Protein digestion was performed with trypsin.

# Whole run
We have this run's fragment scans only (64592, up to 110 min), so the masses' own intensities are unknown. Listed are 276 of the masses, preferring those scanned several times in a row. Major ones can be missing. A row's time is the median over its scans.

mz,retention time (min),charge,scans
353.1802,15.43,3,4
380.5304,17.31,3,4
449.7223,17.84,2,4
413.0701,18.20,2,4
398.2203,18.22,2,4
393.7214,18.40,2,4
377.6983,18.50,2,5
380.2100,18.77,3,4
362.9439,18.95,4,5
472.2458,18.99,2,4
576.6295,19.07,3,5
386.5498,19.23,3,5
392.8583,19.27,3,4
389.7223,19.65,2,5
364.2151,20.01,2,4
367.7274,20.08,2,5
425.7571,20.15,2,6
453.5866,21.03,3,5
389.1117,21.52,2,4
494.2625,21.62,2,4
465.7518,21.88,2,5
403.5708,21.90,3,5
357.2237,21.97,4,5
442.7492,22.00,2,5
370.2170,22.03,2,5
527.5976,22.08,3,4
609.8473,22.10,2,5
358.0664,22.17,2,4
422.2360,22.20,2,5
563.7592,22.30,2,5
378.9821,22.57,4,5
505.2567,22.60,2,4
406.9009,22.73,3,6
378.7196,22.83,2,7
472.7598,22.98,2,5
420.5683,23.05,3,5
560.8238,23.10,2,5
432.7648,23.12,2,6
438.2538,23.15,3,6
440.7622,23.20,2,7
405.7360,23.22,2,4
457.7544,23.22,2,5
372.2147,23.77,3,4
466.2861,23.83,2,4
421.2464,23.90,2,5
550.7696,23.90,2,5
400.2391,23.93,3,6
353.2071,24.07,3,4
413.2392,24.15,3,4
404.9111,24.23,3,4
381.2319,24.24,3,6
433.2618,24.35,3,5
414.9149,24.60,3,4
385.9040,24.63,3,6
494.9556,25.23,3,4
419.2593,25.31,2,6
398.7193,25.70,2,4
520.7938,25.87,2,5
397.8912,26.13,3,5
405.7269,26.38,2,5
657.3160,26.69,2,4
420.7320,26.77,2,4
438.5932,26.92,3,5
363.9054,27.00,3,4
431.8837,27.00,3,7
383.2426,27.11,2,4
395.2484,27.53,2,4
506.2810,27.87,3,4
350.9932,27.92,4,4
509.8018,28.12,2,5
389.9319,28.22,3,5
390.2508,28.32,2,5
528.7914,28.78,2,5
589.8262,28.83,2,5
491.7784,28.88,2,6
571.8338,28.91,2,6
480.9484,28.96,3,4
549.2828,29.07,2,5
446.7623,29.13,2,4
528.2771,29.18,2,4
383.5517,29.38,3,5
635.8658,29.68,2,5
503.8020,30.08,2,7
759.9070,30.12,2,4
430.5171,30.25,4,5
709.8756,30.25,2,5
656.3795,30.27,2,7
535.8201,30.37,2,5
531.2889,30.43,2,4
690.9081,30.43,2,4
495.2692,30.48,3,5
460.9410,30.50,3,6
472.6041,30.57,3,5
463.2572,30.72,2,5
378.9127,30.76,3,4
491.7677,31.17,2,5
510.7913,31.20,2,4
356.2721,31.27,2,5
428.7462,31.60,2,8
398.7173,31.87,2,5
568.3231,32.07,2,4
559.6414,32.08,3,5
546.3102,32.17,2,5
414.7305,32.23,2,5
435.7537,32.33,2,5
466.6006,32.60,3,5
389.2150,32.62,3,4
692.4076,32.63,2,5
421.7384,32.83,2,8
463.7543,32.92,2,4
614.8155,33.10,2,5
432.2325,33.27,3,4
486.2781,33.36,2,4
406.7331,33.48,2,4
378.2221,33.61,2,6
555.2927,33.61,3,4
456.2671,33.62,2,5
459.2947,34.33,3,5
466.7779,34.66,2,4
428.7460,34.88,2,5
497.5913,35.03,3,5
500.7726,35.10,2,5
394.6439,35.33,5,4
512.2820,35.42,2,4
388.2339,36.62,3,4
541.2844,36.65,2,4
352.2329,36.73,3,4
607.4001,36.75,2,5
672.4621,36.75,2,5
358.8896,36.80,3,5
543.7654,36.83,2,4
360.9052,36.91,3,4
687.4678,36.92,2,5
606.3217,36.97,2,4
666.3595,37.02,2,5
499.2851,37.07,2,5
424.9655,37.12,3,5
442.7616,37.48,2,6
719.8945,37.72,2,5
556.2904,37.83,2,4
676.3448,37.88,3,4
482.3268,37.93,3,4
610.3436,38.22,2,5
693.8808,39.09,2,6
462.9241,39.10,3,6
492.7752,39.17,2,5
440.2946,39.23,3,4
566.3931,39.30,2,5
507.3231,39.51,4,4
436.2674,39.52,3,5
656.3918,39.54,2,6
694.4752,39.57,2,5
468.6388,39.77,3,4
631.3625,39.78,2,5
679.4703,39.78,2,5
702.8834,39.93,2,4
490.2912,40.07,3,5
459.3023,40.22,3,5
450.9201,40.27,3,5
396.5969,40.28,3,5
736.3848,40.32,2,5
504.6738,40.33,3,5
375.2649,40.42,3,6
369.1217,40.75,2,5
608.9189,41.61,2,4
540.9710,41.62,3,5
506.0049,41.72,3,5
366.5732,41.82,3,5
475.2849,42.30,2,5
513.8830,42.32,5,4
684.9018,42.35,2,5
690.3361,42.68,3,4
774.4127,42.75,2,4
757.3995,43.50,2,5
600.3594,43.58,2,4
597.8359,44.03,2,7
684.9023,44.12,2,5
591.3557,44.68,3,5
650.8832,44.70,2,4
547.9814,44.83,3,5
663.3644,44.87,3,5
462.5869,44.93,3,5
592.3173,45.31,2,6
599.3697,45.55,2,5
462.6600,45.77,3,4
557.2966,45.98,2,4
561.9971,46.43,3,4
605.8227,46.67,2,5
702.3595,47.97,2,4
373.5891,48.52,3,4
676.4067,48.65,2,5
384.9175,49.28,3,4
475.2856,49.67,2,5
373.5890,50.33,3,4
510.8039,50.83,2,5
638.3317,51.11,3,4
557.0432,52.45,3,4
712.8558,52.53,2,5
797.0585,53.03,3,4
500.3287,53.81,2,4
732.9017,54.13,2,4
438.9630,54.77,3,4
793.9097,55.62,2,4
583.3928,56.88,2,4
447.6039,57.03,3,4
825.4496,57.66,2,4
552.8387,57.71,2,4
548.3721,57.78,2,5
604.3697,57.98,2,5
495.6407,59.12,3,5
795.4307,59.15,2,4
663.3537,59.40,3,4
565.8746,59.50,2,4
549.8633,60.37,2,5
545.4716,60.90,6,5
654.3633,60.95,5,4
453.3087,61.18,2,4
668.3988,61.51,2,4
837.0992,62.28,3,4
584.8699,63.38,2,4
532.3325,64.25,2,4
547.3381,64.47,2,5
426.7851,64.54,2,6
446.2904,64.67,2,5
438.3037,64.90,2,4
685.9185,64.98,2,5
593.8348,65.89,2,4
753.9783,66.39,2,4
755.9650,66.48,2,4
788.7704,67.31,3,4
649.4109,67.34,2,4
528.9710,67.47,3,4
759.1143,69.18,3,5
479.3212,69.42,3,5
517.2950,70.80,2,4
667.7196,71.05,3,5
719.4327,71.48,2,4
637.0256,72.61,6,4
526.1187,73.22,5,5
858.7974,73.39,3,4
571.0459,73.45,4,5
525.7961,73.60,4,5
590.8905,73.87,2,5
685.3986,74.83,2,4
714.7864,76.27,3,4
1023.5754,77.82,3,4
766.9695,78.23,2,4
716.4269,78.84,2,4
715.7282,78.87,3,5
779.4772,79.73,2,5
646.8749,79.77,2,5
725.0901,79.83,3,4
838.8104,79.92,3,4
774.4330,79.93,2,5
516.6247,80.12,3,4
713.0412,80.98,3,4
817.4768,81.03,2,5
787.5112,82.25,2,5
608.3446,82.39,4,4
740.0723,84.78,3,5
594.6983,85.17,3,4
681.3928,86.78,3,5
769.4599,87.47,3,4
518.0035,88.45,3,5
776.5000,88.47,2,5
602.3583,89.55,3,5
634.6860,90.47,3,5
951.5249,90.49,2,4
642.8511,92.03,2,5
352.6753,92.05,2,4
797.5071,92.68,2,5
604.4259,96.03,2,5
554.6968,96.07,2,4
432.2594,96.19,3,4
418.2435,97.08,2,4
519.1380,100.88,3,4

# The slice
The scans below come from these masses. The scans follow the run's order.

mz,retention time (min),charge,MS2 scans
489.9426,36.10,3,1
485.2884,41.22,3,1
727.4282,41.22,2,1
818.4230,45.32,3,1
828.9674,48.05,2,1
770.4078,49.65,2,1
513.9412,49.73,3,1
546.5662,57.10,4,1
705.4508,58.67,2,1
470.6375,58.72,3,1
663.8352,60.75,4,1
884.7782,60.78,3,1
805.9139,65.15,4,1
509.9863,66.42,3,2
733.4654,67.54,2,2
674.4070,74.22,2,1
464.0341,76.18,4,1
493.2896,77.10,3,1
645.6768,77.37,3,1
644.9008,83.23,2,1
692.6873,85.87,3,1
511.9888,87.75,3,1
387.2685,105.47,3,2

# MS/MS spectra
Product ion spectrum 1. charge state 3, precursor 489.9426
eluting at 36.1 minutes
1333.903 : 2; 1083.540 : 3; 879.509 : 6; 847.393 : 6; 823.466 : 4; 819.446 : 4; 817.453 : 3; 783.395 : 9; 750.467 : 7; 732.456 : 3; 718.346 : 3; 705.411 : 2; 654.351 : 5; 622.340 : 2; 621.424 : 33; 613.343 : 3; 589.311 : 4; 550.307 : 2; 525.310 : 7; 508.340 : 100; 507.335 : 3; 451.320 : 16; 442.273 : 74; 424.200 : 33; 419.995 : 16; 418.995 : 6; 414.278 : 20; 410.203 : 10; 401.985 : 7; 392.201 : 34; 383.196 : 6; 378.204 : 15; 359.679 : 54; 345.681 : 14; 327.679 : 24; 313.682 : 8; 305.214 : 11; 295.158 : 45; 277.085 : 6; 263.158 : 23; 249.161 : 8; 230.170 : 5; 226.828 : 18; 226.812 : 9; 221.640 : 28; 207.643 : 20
Proposed peptides:
1. [TMTpro]-HM[Oxidation]EEIGK[TMTpro] (prob. 0.99)
Marked peaks:
| m/z | ion |
|---|---|
| 508.340 | y2 |
| 442.273 | b1 |
| 359.679 | b3 2+ |
| 295.158 | b2 2+ |
| 424.200 | b4 2+ |
| 621.424 | y3 |
| 221.640 | b1 2+ |
| 414.278 | a1 |
| 451.320 | y1 |
| 305.214 | cleaved tag |
| 783.395 | b4-CH4SO |
| 525.310 | b2-CH4SO |
| 750.467 | y4 |
| 847.393 | b4 |
| 277.085 | M[Oxidation]E internal |
| 879.509 | y5 |
| 654.351 | b3-CH4SO |
| 589.311 | b2 |
| 732.456 | y4-H2O |
| 718.346 | b3 |

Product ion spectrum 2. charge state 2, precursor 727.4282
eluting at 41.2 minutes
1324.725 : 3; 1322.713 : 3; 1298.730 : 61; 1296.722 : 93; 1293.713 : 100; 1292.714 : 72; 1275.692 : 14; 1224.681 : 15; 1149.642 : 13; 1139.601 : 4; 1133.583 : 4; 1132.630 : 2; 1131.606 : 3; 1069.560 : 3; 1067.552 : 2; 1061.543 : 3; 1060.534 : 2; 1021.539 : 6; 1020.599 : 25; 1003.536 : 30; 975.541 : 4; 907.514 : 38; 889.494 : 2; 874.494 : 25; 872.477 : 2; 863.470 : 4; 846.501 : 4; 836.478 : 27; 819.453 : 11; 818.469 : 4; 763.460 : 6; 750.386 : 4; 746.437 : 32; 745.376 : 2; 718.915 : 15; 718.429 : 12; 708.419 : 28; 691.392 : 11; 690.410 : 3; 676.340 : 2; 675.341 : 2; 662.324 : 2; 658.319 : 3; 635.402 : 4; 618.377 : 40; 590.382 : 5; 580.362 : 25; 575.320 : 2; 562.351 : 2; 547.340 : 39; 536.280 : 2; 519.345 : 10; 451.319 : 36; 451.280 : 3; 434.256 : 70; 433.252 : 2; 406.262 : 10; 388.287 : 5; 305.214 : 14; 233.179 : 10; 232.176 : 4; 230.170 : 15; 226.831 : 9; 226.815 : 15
Proposed peptides:
1. [TMTpro]-EIAQQEK[TMTpro] (prob. 0.99)
Marked peaks:
| m/z | ion |
|---|---|
| 434.256 | b1 |
| 618.377 | b3 |
| 547.340 | b2 |
| 907.514 | y5 |
| 451.319 | y1 |
| 746.437 | b4 |
| 1003.536 | b6 |
| 708.419 | y3 |
| 836.478 | y4 |
| 580.362 | y2 |
| 874.494 | b5 |
| 1020.599 | y6 |
| 718.915 | p-NH3 2+ |
| 305.214 | cleaved tag |
| 718.429 | p-H2O 2+ |
| 691.392 | y3-NH3 |
| 819.453 | y4-NH3 |
| 519.345 | a2 |
| 406.262 | a1 |
| 590.382 | a3 |
| 818.469 | y4-H2O |
| 975.541 | a6 |
| 846.501 | a5 |
| 690.410 | y3-H2O |
| 562.351 | y2-H2O |

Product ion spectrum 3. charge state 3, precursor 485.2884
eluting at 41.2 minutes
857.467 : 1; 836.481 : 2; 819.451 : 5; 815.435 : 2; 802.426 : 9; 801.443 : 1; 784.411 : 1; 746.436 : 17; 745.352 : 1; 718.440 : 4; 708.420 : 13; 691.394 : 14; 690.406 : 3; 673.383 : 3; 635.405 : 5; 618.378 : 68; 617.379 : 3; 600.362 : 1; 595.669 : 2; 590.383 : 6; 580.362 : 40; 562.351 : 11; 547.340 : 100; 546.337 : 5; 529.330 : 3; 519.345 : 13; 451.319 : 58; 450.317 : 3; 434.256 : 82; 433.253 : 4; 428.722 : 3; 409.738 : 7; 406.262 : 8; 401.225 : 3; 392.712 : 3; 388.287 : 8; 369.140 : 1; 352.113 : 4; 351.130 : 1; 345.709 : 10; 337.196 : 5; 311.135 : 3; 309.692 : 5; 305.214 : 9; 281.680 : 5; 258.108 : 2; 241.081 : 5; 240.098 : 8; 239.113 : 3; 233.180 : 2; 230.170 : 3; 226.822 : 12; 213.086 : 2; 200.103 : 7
Same neutral mass as scan 2, at another charge and at about the same time. Shared peaks include scan 2's b1, b2, b3, b4, y1, y2, y3 and y4.
Proposed peptides:
1. [TMTpro]-EIAQQEK[TMTpro] (prob. 0.99)
Marked peaks:
| m/z | ion |
|---|---|
| 547.340 | b2 |
| 434.256 | b1 |
| 618.378 | b3 |
| 451.319 | y1 |
| 580.362 | y2 |
| 746.436 | b4 |
| 691.394 | y3-NH3 |
| 519.345 | a2 |
| 708.420 | y3 |
| 562.351 | y2-H2O |
| 345.709 | y3-H2O 2+ |
| 305.214 | cleaved tag |
| 240.098 | QE-H2O internal |
| 406.262 | a1 |
| 409.738 | y4-H2O 2+ |
| 200.103 | AQ internal |
| 590.383 | a3 |
| 819.451 | y4-NH3 |
| 281.680 | y2-H2O 2+ |
| 718.440 | a4 |
| 690.406 | y3-H2O |
| 529.330 | b2-H2O |
| 258.108 | QE internal |
| 836.481 | y4 |
| 857.467 | b5-NH3 |
| 600.362 | b3-H2O |

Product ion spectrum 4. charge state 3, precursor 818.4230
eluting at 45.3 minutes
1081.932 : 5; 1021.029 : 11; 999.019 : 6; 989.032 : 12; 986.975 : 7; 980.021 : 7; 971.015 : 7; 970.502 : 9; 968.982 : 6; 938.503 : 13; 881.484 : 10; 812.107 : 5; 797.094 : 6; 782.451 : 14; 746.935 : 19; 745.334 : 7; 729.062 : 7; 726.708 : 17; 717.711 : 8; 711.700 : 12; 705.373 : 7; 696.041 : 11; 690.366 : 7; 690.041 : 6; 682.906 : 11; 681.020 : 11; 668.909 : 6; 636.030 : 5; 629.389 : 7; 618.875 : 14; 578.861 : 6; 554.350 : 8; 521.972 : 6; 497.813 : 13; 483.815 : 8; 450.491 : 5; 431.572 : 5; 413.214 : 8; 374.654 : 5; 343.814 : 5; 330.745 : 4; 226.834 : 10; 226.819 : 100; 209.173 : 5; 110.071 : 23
Proposed peptides:
1. [TMTpro]-QK[TMTpro]ELEQQAM[Oxidation]DNTHVGT (prob. 0.99)
Marked peaks:
| m/z | ion |
|---|---|
| 110.071 | H immonium |
| 746.935 | b7 2+ |
| 618.875 | b5 2+ |
| 782.451 | b8 2+ |
| 497.813 | b3 2+ |
| 682.906 | b6 2+ |
| 1021.029 | b12 2+ |
| 970.502 | b11 2+ |
| 554.350 | b4 2+ |
| 413.214 | y4 |
| 797.094 | p-CH4SO 3+ |

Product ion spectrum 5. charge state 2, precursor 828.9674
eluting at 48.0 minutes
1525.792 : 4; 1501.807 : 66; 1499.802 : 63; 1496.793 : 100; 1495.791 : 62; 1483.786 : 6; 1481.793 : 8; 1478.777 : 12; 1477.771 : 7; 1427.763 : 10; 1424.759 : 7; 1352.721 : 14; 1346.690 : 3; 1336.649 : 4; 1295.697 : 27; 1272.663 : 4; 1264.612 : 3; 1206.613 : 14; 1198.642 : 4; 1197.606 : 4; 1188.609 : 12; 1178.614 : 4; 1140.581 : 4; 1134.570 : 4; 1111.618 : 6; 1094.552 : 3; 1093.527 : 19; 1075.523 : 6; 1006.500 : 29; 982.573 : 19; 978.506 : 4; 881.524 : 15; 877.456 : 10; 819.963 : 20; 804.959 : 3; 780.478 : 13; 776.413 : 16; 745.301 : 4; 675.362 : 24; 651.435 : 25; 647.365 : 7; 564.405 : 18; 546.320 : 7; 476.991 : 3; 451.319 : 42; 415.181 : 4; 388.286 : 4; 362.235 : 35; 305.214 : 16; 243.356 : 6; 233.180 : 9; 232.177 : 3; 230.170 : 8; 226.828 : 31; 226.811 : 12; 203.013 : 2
Proposed peptides:
1. [TMTpro]-GPSETTESLK[TMTpro] (prob. 0.99)
Marked peaks:
| m/z | ion |
|---|---|
| 451.319 | y1 |
| 362.235 | b1 |
| 1006.500 | b7 |
| 1295.697 | y9 |
| 651.435 | y3 |
| 675.362 | b4 |
| 819.963 | p-H2O 2+ |
| 982.573 | y6 |
| 1093.527 | b8 |
| 564.405 | y2 |
| 305.214 | cleaved tag |
| 776.413 | b5 |
| 881.524 | y5 |
| 1206.613 | b9 |
| 780.478 | y4 |
| 1188.609 | b9-H2O |
| 877.456 | b6 |
| 546.320 | b3 |
| 647.365 | a4 |
| 1075.523 | b8-H2O |
| 1111.618 | y7 |
| 978.506 | a7 |
| 1198.642 | y8 |
| 1178.614 | a9 |
| 415.181 | PSET internal |

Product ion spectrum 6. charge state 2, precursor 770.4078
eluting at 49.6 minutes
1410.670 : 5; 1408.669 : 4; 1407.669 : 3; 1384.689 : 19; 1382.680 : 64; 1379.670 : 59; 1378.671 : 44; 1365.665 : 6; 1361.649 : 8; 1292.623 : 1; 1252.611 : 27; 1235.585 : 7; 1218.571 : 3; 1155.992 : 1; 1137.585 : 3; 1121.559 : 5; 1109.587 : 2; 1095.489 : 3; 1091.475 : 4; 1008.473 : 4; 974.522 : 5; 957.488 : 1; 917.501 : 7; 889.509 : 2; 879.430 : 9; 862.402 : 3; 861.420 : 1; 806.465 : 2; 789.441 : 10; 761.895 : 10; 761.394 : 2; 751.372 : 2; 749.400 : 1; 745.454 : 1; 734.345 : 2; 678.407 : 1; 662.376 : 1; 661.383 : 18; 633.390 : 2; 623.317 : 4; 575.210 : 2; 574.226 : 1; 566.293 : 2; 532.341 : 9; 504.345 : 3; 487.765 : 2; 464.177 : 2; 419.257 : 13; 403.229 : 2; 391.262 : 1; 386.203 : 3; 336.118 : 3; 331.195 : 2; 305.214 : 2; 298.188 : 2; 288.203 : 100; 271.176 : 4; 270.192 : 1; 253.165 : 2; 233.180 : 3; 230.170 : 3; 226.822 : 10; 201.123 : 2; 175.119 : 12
Proposed peptides:
1. [TMTpro]-NLEQQGYDIR (prob. 0.99)
Marked peaks:
| m/z | ion |
|---|---|
| 288.203 | y2 |
| 1252.611 | b8 |
| 661.383 | b3 |
| 419.257 | b1 |
| 175.119 | y1 |
| 789.441 | b4 |
| 761.895 | p-NH3 2+ |
| 532.341 | b2 |
| 879.430 | y7 |
| 1235.585 | b8-NH3 |
| 917.501 | b5 |
| 1121.559 | y9 |
| 974.522 | b6 |
| 271.176 | y2-NH3 |
| 1008.473 | y8 |
| 623.317 | y5 |
| 862.402 | y7-NH3 |
| 504.345 | a2 |
| 1137.585 | b7 |
| 386.203 | y3-NH3 |
| 336.118 | GYD internal |
| 751.372 | y6 |
| 633.390 | a3 |
| 464.177 | QGYD internal |
| 1109.587 | a7 |
| 889.509 | a5 |
| 305.214 | cleaved tag |
| 734.345 | y6-NH3 |
| 403.229 | y3 |
| 761.394 | p-H2O 2+ |
| 566.293 | y4 |
| 391.262 | a1 |
| 270.192 | y2-H2O |
| 957.488 | b6-NH3 |
| 861.420 | y7-H2O |

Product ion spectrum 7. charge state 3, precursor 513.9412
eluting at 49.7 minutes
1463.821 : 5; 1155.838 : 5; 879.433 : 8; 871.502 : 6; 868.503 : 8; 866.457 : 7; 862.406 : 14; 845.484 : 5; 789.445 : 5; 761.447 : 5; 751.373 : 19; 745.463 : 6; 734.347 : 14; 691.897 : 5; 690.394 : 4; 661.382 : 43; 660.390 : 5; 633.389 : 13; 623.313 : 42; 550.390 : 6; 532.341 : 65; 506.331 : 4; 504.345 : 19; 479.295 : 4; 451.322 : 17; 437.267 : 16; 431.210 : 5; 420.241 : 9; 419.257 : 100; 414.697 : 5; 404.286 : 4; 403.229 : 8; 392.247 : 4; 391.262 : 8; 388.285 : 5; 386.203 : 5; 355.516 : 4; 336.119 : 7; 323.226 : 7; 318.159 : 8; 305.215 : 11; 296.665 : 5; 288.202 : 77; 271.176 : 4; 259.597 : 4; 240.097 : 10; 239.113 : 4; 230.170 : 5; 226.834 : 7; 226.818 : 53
Same neutral mass as scan 6, in a different charge state and at about the same time. The peaks in common include that scan's b2, b3, b4, y2, y3, y5, y6 and y7.
Proposed peptides:
1. [TMTpro]-NLEQQGYDIR (prob. 0.99)
Marked peaks:
| m/z | ion |
|---|---|
| 419.257 | b1 |
| 288.202 | y2 |
| 532.341 | b2 |
| 661.382 | b3 |
| 623.313 | y5 |
| 751.373 | y6 |
| 504.345 | a2 |
| 734.347 | y6-NH3 |
| 862.406 | y7-NH3 |
| 633.389 | a3 |
| 305.215 | cleaved tag |
| 403.229 | y3 |
| 879.433 | y7 |
| 391.262 | a1 |
| 336.119 | GYD internal |
| 789.445 | b4 |
| 431.210 | y7-H2O 2+ |
| 386.203 | y3-NH3 |
| 761.447 | a4 |
| 271.176 | y2-NH3 |

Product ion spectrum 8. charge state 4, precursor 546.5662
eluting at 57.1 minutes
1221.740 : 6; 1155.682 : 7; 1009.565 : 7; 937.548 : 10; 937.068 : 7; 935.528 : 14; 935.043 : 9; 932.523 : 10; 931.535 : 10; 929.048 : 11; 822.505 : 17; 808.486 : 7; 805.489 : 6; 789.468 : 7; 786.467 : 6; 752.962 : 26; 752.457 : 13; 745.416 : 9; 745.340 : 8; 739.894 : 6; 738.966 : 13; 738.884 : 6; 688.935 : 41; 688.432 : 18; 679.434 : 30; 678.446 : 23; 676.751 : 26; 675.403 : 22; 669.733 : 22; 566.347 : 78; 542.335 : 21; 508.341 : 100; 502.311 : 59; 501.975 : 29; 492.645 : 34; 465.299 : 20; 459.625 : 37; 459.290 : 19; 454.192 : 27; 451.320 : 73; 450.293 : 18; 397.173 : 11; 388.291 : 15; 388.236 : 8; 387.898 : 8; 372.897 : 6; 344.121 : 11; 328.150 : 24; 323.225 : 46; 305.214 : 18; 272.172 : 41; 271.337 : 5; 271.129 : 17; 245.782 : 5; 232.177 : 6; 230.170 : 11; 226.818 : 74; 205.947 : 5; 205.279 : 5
Proposed peptides: none found

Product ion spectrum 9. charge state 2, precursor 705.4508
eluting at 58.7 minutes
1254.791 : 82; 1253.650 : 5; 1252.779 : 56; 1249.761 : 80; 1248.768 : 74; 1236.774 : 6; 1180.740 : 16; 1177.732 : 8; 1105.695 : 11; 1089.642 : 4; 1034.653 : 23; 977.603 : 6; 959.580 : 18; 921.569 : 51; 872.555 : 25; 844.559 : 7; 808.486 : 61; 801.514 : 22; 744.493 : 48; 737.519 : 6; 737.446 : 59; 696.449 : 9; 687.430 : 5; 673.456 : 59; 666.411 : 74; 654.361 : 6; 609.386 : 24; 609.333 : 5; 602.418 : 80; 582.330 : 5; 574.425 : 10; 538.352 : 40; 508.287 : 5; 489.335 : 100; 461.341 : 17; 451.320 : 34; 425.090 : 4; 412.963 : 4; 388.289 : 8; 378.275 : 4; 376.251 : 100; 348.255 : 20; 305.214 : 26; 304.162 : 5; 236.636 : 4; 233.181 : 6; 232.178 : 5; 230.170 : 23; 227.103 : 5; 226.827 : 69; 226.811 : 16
Proposed peptides:
1. [TMTpro]-AILAAGASK[TMTpro] (prob. 0.99)
Marked peaks:
| m/z | ion |
|---|---|
| 489.335 | b2 |
| 376.251 | b1 |
| 602.418 | b3 |
| 666.411 | y4 |
| 808.486 | y6 |
| 673.456 | b4 |
| 737.446 | y5 |
| 921.569 | y7 |
| 744.493 | b5 |
| 538.352 | y2 |
| 451.320 | y1 |
| 305.214 | cleaved tag |
| 872.555 | b7 |
| 609.386 | y3 |
| 1034.653 | y8 |
| 801.514 | b6 |
| 348.255 | a1 |
| 959.580 | b8 |
| 461.341 | a2 |
| 574.425 | a3 |
| 696.449 | p-H2O 2+ |
| 844.559 | a7 |

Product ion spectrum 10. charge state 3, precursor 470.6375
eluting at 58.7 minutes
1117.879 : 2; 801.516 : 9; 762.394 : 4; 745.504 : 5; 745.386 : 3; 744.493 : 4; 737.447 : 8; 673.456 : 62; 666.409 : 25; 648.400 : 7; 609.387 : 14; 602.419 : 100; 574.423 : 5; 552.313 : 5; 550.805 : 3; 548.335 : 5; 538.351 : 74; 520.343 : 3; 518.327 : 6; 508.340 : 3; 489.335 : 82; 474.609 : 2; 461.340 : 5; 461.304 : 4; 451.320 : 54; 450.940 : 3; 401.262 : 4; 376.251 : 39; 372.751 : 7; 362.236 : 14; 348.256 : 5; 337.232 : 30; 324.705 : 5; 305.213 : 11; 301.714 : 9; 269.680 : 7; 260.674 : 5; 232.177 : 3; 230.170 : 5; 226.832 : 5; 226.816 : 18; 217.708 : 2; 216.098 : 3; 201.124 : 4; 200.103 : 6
Same neutral mass as scan 9, at another charge and at about the same time. Recurring here: scan 9's b4, b5, b6, y1, y2, y3, y4 and y5.
Proposed peptides:
1. [TMTpro]-AILAAGASK[TMTpro] (prob. 0.99)
Marked peaks:
| m/z | ion |
|---|---|
| 602.419 | b3 |
| 489.335 | b2 |
| 538.351 | y2 |
| 673.456 | b4 |
| 451.320 | y1 |
| 376.251 | b1 |
| 666.409 | y4 |
| 609.387 | y3 |
| 305.213 | cleaved tag |
| 801.516 | b6 |
| 737.447 | y5 |
| 648.400 | y4-H2O |
| 269.680 | y2 2+ |
| 200.103 | AAG internal |
| 461.340 | a2 |
| 260.674 | y2-H2O 2+ |
| 324.705 | y4-H2O 2+ |
| 348.256 | a1 |
| 574.423 | a3 |
| 744.493 | b5 |
| 216.098 | GAS internal |
| 520.343 | y2-H2O |

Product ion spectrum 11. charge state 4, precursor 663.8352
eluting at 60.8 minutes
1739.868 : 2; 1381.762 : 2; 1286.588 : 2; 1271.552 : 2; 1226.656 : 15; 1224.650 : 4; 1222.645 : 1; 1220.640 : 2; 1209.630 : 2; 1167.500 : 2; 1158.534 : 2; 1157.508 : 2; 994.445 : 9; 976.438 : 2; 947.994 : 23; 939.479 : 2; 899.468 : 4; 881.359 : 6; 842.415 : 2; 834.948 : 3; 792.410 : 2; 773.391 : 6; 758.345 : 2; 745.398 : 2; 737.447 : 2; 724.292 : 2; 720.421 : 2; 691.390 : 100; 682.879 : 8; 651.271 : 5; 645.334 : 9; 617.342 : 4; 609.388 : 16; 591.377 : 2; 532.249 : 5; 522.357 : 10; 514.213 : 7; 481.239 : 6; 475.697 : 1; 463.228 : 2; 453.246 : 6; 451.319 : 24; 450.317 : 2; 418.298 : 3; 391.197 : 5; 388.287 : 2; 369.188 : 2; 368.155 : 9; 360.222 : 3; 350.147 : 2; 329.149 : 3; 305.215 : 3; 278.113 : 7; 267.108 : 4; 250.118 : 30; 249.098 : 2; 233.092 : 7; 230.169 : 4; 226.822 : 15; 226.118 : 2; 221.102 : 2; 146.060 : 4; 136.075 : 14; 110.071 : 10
Proposed peptides:
1. NYLTEHPEATDPRDYLQSAK[TMTpro] (prob. 0.99)
Marked peaks:
| m/z | ion |
|---|---|
| 691.390 | y9 2+ |
| 250.118 | a2 |
| 451.319 | y1 |
| 947.994 | y14 2+ |
| 609.388 | y3 |
| 136.075 | Y immonium |
| 522.357 | y2 |
| 110.071 | H immonium |
| 368.155 | TEH internal |
| 645.334 | PRDYL internal |
| 682.879 | y9-NH3 2+ |
| 514.213 | PEATD internal |
| 278.113 | b2 |
| 481.239 | LTEH internal |
| 773.391 | PRDYLQ internal |
| 532.249 | PRDY internal |
| 391.197 | b3 |
| 267.108 | EH internal |
| 899.468 | y13 2+ |
| 305.215 | cleaved tag |
| 834.948 | y12 2+ |
| 360.222 | y4-H2O 2+ |
| 369.188 | DPR internal |
| 939.479 | y14-NH3 2+ |
| 1271.552 | b11 |
| 737.447 | y4 |
| 720.421 | y4-NH3 |
| 792.410 | y18 3+ |
| 249.098 | EH-H2O internal |
| 758.345 | b6 |
| 350.147 | TEH-H2O internal |
| 1381.762 | y9 |
| 591.377 | y3-H2O |

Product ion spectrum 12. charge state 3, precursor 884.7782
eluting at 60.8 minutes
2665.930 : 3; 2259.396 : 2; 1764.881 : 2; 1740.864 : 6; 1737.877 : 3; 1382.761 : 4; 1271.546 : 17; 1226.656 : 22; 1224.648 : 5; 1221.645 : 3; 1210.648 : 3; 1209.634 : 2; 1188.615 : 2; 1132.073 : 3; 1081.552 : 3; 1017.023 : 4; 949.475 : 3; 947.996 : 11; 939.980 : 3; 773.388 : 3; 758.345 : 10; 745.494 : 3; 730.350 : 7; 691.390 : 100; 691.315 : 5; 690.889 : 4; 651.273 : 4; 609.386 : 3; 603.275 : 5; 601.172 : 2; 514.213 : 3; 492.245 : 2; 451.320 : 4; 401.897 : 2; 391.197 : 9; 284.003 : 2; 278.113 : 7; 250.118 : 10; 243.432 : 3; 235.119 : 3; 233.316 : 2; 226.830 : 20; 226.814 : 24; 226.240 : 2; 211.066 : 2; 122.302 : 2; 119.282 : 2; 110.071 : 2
The same neutral mass as scan 11, at another charge and at about the same time. The peaks in common include that scan's b2, b3, b6, b11, y1, y3, y9 2+ and y14 2+.
Proposed peptides:
1. NYLTEHPEATDPRDYLQSAK[TMTpro] (prob. 0.90)
Marked peaks:
| m/z | ion |
|---|---|
| 691.390 | y9 2+ |
| 1271.546 | b11 |
| 947.996 | y14 2+ |
| 758.345 | b6 |
| 250.118 | a2 |
| 391.197 | b3 |
| 278.113 | b2 |
| 730.350 | a6 |
| 603.275 | b5-H2O |
| 451.320 | y1 |
| 773.388 | PRDYLQ internal |
| 514.213 | PEATD internal |
| 609.386 | y3 |
| 235.119 | HP internal |
| 492.245 | b4 |
| 110.071 | H immonium |

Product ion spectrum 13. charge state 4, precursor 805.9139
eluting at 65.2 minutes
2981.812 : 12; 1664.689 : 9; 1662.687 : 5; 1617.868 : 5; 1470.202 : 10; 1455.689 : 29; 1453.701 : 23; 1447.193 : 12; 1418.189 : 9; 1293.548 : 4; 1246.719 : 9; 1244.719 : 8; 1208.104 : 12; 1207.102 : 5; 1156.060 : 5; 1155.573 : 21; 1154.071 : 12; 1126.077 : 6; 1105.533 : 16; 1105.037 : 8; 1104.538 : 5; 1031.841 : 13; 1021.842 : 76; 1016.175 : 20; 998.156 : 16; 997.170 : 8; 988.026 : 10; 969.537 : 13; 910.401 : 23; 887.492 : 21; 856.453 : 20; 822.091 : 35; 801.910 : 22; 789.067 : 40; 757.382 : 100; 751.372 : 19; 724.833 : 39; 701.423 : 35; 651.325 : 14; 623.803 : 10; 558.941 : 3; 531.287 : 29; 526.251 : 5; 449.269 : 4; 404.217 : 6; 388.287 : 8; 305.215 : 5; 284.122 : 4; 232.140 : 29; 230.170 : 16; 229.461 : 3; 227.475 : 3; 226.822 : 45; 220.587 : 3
Proposed peptides:
1. [TMTpro]-GSSDRYFQ[Deamidated]SDNAADK[TMTpro]LVPEGIEGR (prob. 0.95)
Marked peaks:
| m/z | ion |
|---|---|
| 757.382 | y7 |
| 789.067 | b16 3+ |
| 724.833 | b10 2+ |
| 822.091 | b17 3+ |
| 701.423 | y10 2+ |
| 232.140 | y2 |
| 531.287 | y5 |
| 910.401 | b14 2+ |
| 1016.175 | b23 3+ |
| 856.453 | y8 |
| 751.372 | b15 3+ |
| 651.325 | b4 |
| 969.537 | y9 |
| 988.026 | y16 2+ |
| 623.803 | b8 2+ |
| 997.170 | b22 3+ |
| 404.217 | b5 2+ |
| 1126.077 | y18 2+ |
| 526.251 | PEGIE internal |
| 305.215 | cleaved tag |
| 449.269 | b2 |
| 284.122 | PEG internal |

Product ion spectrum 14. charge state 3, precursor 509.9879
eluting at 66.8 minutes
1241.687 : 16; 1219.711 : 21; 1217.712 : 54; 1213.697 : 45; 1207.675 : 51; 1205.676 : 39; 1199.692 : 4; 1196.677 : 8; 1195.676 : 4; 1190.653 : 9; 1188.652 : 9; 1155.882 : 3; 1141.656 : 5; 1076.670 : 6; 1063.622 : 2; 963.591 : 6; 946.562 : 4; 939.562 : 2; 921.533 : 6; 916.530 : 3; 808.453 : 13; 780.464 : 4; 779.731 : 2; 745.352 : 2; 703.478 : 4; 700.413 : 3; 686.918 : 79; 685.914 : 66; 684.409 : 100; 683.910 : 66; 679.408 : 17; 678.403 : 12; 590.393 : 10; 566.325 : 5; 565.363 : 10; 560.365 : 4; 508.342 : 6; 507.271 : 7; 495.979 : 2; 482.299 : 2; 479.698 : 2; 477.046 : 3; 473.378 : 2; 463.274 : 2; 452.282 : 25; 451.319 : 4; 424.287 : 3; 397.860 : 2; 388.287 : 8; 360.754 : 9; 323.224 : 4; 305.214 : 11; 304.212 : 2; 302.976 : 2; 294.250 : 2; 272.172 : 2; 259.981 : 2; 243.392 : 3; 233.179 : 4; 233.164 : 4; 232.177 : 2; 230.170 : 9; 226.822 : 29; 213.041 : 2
Proposed peptides:
1. [TMTpro]-FLNELK[TMTpro]R (prob. 0.85)
2. [TMTpro]-FINELK[TMTpro]R (prob. 0.05)
Leucine and isoleucine cannot be told apart here.
Marked peaks for the leading candidate:
| m/z | ion |
|---|---|
| 452.282 | b1 |
| 679.408 | b3 |
| 808.453 | b4 |
| 305.214 | cleaved tag |
| 565.363 | b2 |
| 590.393 | y2-NH3 |
| 360.754 | y3 2+ |
| 1076.670 | y6 |
| 921.533 | b5 |
| 963.591 | y5 |
| 946.562 | y5-NH3 |
| 703.478 | y3-NH3 |
| 424.287 | a1 |
| 482.299 | y5 2+ |
| 304.212 | y2 2+ |

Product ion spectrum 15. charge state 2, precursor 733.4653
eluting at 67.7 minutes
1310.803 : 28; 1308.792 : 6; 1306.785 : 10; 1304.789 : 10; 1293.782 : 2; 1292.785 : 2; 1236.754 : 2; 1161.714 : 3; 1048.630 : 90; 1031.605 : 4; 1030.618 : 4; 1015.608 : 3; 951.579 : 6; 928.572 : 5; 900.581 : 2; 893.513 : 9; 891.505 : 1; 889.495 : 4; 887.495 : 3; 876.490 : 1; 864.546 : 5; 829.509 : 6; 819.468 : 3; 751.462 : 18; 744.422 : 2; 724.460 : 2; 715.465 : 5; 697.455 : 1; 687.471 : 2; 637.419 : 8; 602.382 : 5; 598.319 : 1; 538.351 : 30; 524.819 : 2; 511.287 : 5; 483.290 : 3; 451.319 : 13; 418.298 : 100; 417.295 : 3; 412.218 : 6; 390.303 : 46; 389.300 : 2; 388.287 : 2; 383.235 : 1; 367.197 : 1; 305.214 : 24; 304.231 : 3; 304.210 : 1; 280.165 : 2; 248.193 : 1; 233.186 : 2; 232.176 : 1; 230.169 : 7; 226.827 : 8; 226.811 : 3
Proposed peptides:
1. [TMTpro]-IPSINVSK[TMTpro] (prob. 0.99)
Marked peaks:
| m/z | ion |
|---|---|
| 418.298 | b1 |
| 1048.630 | y7 |
| 390.303 | a1 |
| 538.351 | y2 |
| 305.214 | cleaved tag |
| 751.462 | y4 |
| 451.319 | y1 |
| 637.419 | y3 |
| 412.218 | PSIN internal |
| 829.509 | b5 |
| 951.579 | y6 |
| 864.546 | y5 |
| 928.572 | b6 |
| 511.287 | PSINV internal |
| 602.382 | b3 |
| 715.465 | b4 |
| 1030.618 | y7-H2O |
| 1031.605 | y7-NH3 |
| 1015.608 | b7 |
| 687.471 | a4 |
| 724.460 | p-H2O 2+ |
| 524.819 | y7 2+ |
| 900.581 | a6 |
| 598.319 | PSINVS internal |
| 697.455 | b4-H2O |

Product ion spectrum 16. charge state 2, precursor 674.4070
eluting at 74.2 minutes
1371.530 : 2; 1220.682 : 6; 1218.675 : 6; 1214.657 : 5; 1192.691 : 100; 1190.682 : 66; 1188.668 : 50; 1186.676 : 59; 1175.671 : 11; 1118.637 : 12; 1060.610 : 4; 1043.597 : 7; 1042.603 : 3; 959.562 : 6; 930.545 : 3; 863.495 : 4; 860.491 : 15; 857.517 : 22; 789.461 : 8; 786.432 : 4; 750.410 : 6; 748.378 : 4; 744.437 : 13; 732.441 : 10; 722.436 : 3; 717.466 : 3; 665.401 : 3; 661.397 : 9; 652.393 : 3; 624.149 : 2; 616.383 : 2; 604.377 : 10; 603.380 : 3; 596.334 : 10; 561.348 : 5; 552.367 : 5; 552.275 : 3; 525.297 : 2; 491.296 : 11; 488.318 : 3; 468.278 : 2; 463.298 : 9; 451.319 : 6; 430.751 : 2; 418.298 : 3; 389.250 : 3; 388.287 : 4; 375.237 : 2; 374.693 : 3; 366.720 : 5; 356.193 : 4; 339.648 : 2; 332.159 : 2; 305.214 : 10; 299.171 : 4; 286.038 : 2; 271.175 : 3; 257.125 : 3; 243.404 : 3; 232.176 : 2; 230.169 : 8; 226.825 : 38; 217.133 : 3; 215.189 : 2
Proposed peptides:
1. [TMTpro]-WLGAQVTLR (prob. 0.99)
Marked peaks:
| m/z | ion |
|---|---|
| 857.517 | y8 |
| 860.491 | b5 |
| 744.437 | y7 |
| 491.296 | b1 |
| 732.441 | b4 |
| 305.214 | cleaved tag |
| 604.377 | b2 |
| 463.298 | a1 |
| 661.397 | b3 |
| 959.562 | b6 |
| 299.171 | AQV internal |
| 356.193 | GAQV internal |
| 1060.610 | b7 |
| 665.401 | p-H2O 2+ |
| 271.175 | y2-NH3 |
| 257.125 | GAQ internal |
| 488.318 | y4 |
| 389.250 | y3 |
| 1042.603 | b7-H2O |
| 616.383 | y5 |

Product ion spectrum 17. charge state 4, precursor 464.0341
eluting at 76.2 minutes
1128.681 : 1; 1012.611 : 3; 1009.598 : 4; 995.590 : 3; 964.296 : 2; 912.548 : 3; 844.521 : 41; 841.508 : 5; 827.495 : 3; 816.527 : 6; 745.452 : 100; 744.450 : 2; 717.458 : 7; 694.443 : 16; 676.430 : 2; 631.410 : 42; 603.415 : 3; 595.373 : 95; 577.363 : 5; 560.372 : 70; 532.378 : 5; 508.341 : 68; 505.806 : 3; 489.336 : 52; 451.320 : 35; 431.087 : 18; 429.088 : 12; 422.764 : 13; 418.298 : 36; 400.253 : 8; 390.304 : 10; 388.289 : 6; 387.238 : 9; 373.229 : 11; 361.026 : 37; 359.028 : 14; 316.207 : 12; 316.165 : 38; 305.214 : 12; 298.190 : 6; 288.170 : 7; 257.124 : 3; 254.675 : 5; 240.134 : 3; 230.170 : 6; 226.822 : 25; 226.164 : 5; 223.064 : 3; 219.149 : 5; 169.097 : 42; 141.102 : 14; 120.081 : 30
Proposed peptides:
1. [TMTpro]-IAAANVPAFVSGK[TMTpro] (prob. 0.99)
Marked peaks:
| m/z | ion |
|---|---|
| 745.452 | b5 |
| 595.373 | y3 |
| 560.372 | b3 |
| 508.341 | y2 |
| 489.336 | b2 |
| 631.410 | b4 |
| 169.097 | PA internal |
| 844.521 | b6 |
| 316.165 | PAF internal |
| 418.298 | b1 |
| 451.320 | y1 |
| 120.081 | F immonium |
| 694.443 | y4 |
| 141.102 | PA-CO internal |
| 305.214 | cleaved tag |
| 390.304 | a1 |
| 717.458 | a5 |
| 298.190 | y3 2+ |
| 816.527 | a6 |
| 841.508 | y5 |
| 226.164 | y1 2+ |
| 532.378 | a3 |
| 577.363 | y3-H2O |
| 254.675 | y2 2+ |
| 1009.598 | y7 |
| 995.590 | b8-NH3 |
| 257.124 | AAN internal |
| 912.548 | y6 |
| 827.495 | b6-NH3 |
| 1012.611 | b8 |
| 603.415 | a4 |
| 676.430 | y4-H2O |

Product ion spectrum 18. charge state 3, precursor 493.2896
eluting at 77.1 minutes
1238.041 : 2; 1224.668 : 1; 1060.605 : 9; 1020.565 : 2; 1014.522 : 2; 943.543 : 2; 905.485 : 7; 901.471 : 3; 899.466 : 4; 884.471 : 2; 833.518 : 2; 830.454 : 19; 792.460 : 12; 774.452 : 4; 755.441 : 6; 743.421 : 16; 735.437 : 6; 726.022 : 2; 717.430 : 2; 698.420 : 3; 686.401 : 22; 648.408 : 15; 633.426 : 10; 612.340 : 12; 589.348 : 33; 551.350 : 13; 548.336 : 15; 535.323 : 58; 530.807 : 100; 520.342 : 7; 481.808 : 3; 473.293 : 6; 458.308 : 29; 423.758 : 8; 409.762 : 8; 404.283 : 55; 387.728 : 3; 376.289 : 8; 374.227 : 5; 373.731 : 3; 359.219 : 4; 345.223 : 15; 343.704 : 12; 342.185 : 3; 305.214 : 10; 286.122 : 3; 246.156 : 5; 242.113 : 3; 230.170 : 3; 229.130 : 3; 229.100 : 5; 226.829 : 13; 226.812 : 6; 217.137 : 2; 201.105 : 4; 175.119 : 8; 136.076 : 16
Proposed peptides:
1. [TMTpro]-VMLSGPMIVAR (prob. 0.99)
Marked peaks:
| m/z | ion |
|---|---|
| 535.323 | b2 |
| 404.283 | b1 |
| 589.348 | y5 |
| 458.308 | y4 |
| 686.401 | y6 |
| 830.454 | y8 |
| 743.421 | y7 |
| 648.408 | b3 |
| 345.223 | y3 |
| 343.704 | y6 2+ |
| 792.460 | b5 |
| 305.214 | cleaved tag |
| 376.289 | a1 |
| 175.119 | y1 |
| 735.437 | b4 |
| 229.100 | PM internal |
| 246.156 | y2 |
| 774.452 | b5-H2O |
| 201.105 | PM-CO internal |
| 342.185 | PMI internal |
| 229.130 | y2-NH3 |
| 242.113 | SGP internal |
| 286.122 | GPM internal |
| 717.430 | b4-H2O |
| 943.543 | y9 |

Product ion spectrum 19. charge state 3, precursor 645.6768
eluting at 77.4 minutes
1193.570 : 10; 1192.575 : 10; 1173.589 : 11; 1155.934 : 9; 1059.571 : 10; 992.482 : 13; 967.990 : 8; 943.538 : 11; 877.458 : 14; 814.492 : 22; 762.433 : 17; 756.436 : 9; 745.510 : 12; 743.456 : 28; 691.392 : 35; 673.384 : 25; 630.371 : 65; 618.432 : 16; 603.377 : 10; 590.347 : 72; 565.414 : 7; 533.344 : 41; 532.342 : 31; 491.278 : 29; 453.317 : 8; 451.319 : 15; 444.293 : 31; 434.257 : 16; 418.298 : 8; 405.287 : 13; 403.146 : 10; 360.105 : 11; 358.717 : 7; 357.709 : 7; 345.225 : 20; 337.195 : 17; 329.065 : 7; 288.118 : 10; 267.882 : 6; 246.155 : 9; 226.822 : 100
Proposed peptides:
1. [TMTpro]-EGVTADDEALWVVAR (prob. 0.99)
Marked peaks:
| m/z | ion |
|---|---|
| 590.347 | b3 |
| 630.371 | y5 |
| 691.392 | b4 |
| 444.293 | y4 |
| 491.278 | b2 |
| 743.456 | y6 |
| 673.384 | b4-H2O |
| 814.492 | y7 |
| 345.225 | y3 |
| 762.433 | b5 |
| 434.257 | b1 |
| 877.458 | b6 |
| 992.482 | b7 |
| 360.105 | DDE internal |
| 1173.589 | y10 |
| 943.538 | y8 |
| 1193.570 | b9 isotope |
| 403.146 | TADD internal |
| 288.118 | TAD internal |
| 1192.575 | b9 |
| 246.155 | y2 |

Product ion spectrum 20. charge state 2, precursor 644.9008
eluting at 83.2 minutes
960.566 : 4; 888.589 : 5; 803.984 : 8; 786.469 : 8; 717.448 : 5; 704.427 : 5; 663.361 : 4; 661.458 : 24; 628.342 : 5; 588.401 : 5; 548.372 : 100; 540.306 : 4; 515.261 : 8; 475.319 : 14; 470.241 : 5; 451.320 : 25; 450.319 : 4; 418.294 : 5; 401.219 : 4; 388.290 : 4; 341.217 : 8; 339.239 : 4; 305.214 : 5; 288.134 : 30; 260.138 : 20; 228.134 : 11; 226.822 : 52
Proposed peptides:
1. TWLNILPK[TMTpro] (prob. 0.99)
Marked peaks:
| m/z | ion |
|---|---|
| 548.372 | y2 |
| 288.134 | b2 |
| 451.320 | y1 |
| 661.458 | y3 |
| 260.138 | a2 |
| 228.134 | LN internal |
| 515.261 | b4 |
| 341.217 | LNI internal |
| 305.214 | cleaved tag |
| 628.342 | b5 |
| 888.589 | y5 |
| 401.219 | b3 |

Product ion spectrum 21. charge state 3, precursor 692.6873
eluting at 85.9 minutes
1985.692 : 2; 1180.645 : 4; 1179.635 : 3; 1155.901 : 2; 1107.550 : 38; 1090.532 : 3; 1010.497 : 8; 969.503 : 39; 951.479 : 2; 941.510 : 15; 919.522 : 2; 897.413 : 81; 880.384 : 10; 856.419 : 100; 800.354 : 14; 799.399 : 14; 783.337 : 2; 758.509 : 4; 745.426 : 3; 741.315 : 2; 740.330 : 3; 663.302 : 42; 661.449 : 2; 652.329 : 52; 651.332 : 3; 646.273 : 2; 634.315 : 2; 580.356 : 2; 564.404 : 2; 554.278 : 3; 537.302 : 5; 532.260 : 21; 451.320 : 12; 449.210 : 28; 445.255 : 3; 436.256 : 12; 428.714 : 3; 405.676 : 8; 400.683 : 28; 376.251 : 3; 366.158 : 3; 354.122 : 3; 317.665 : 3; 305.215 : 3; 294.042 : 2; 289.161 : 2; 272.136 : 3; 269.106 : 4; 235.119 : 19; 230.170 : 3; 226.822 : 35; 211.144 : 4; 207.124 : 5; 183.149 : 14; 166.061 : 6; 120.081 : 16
Proposed peptides:
1. [TMTpro]-MTDFGLPLPHMGWNR (prob. 0.99)
Marked peaks:
| m/z | ion |
|---|---|
| 856.419 | b5 |
| 897.413 | y7 |
| 652.329 | b3 |
| 663.302 | y5 |
| 969.503 | b6 |
| 1107.550 | y9 |
| 449.210 | y7 2+ |
| 400.683 | y6 2+ |
| 532.260 | y4 |
| 235.119 | PH internal |
| 120.081 | F immonium |
| 941.510 | a6 |
| 800.354 | y6 |
| 799.399 | b4 |
| 183.149 | LP-CO internal |
| 436.256 | b1 |
| 880.384 | y7-NH3 |
| 1010.497 | y8 |
| 207.124 | PH-CO internal |
| 537.302 | b2 |
| 1180.645 | b8 isotope |
| 211.144 | LP internal |
| 269.106 | HM internal |
| 554.278 | y9 2+ |
| 1179.635 | b8 |
| 445.255 | PLPH internal |
| 305.215 | cleaved tag |
| 272.136 | y2-NH3 |
| 1090.532 | y9-NH3 |
| 366.158 | PHM internal |
| 634.315 | b3-H2O |
| 289.161 | y2 |
| 783.337 | y6-NH3 |
| 951.479 | b14 2+ |
| 646.273 | y5-NH3 |

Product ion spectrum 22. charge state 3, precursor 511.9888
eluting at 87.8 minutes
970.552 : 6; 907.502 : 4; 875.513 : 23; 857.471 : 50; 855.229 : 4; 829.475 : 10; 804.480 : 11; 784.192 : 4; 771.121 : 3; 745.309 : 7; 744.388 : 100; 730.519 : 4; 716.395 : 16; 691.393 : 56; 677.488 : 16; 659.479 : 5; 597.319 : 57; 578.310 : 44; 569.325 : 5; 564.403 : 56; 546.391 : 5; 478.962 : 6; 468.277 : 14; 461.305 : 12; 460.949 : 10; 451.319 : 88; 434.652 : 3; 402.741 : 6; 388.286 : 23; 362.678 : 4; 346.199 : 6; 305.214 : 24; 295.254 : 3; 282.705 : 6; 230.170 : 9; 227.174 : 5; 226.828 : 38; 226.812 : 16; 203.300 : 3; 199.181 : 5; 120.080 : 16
Proposed peptides:
1. [TMTpro]-YEFLLLK[TMTpro] (prob. 0.99)
Marked peaks:
| m/z | ion |
|---|---|
| 744.388 | b3 |
| 451.319 | y1 |
| 597.319 | b2 |
| 564.403 | y2 |
| 857.471 | b4 |
| 305.214 | cleaved tag |
| 120.080 | F immonium |
| 716.395 | a3 |
| 677.488 | y3 |
| 468.277 | b1 |
| 829.475 | a4 |
| 970.552 | b5 |
| 282.705 | y2 2+ |
| 546.391 | y2-H2O |
| 199.181 | LL-CO internal |
| 569.325 | a2 |
| 227.174 | LL internal |
| 659.479 | y3-H2O |

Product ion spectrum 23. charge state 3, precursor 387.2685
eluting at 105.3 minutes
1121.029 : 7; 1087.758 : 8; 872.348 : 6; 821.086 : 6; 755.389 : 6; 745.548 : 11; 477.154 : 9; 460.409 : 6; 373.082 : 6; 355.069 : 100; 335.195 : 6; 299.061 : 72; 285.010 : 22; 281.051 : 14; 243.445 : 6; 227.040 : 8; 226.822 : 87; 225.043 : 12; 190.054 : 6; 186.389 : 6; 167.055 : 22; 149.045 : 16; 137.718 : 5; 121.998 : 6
Proposed peptides: unidentified

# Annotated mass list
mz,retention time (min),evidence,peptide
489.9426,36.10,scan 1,[TMTpro]-HM[Oxidation]EEIGK[TMTpro]
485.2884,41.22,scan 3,[TMTpro]-EIAQQEK[TMTpro]
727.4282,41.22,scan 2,[TMTpro]-EIAQQEK[TMTpro]
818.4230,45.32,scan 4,[TMTpro]-QK[TMTpro]ELEQQAM[Oxidation]DNTHVGT
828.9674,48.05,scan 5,[TMTpro]-GPSETTESLK[TMTpro]
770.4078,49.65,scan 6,[TMTpro]-NLEQQGYDIR
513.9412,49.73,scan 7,[TMTpro]-NLEQQGYDIR
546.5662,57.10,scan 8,not assigned
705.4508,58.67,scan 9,[TMTpro]-AILAAGASK[TMTpro]
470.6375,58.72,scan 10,[TMTpro]-AILAAGASK[TMTpro]
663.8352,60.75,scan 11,NYLTEHPEATDPRDYLQSAK[TMTpro]
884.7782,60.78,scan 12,NYLTEHPEATDPRDYLQSAK[TMTpro]
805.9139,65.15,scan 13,[TMTpro]-GSSDRYFQ[Deamidated]SDNAADK[TMTpro]LVPEGIEGR
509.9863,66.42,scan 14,[TMTpro]-FLNELK[TMTpro]R
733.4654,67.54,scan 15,[TMTpro]-IPSINVSK[TMTpro]
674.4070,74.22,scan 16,[TMTpro]-WLGAQVTLR
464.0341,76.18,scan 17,[TMTpro]-IAAANVPAFVSGK[TMTpro]
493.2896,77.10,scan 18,[TMTpro]-VMLSGPMIVAR
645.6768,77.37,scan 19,[TMTpro]-EGVTADDEALWVVAR
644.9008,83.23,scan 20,TWLNILPK[TMTpro]
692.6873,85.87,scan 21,[TMTpro]-MTDFGLPLPHMGWNR
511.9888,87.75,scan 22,[TMTpro]-YEFLLLK[TMTpro]
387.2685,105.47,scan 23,not assigned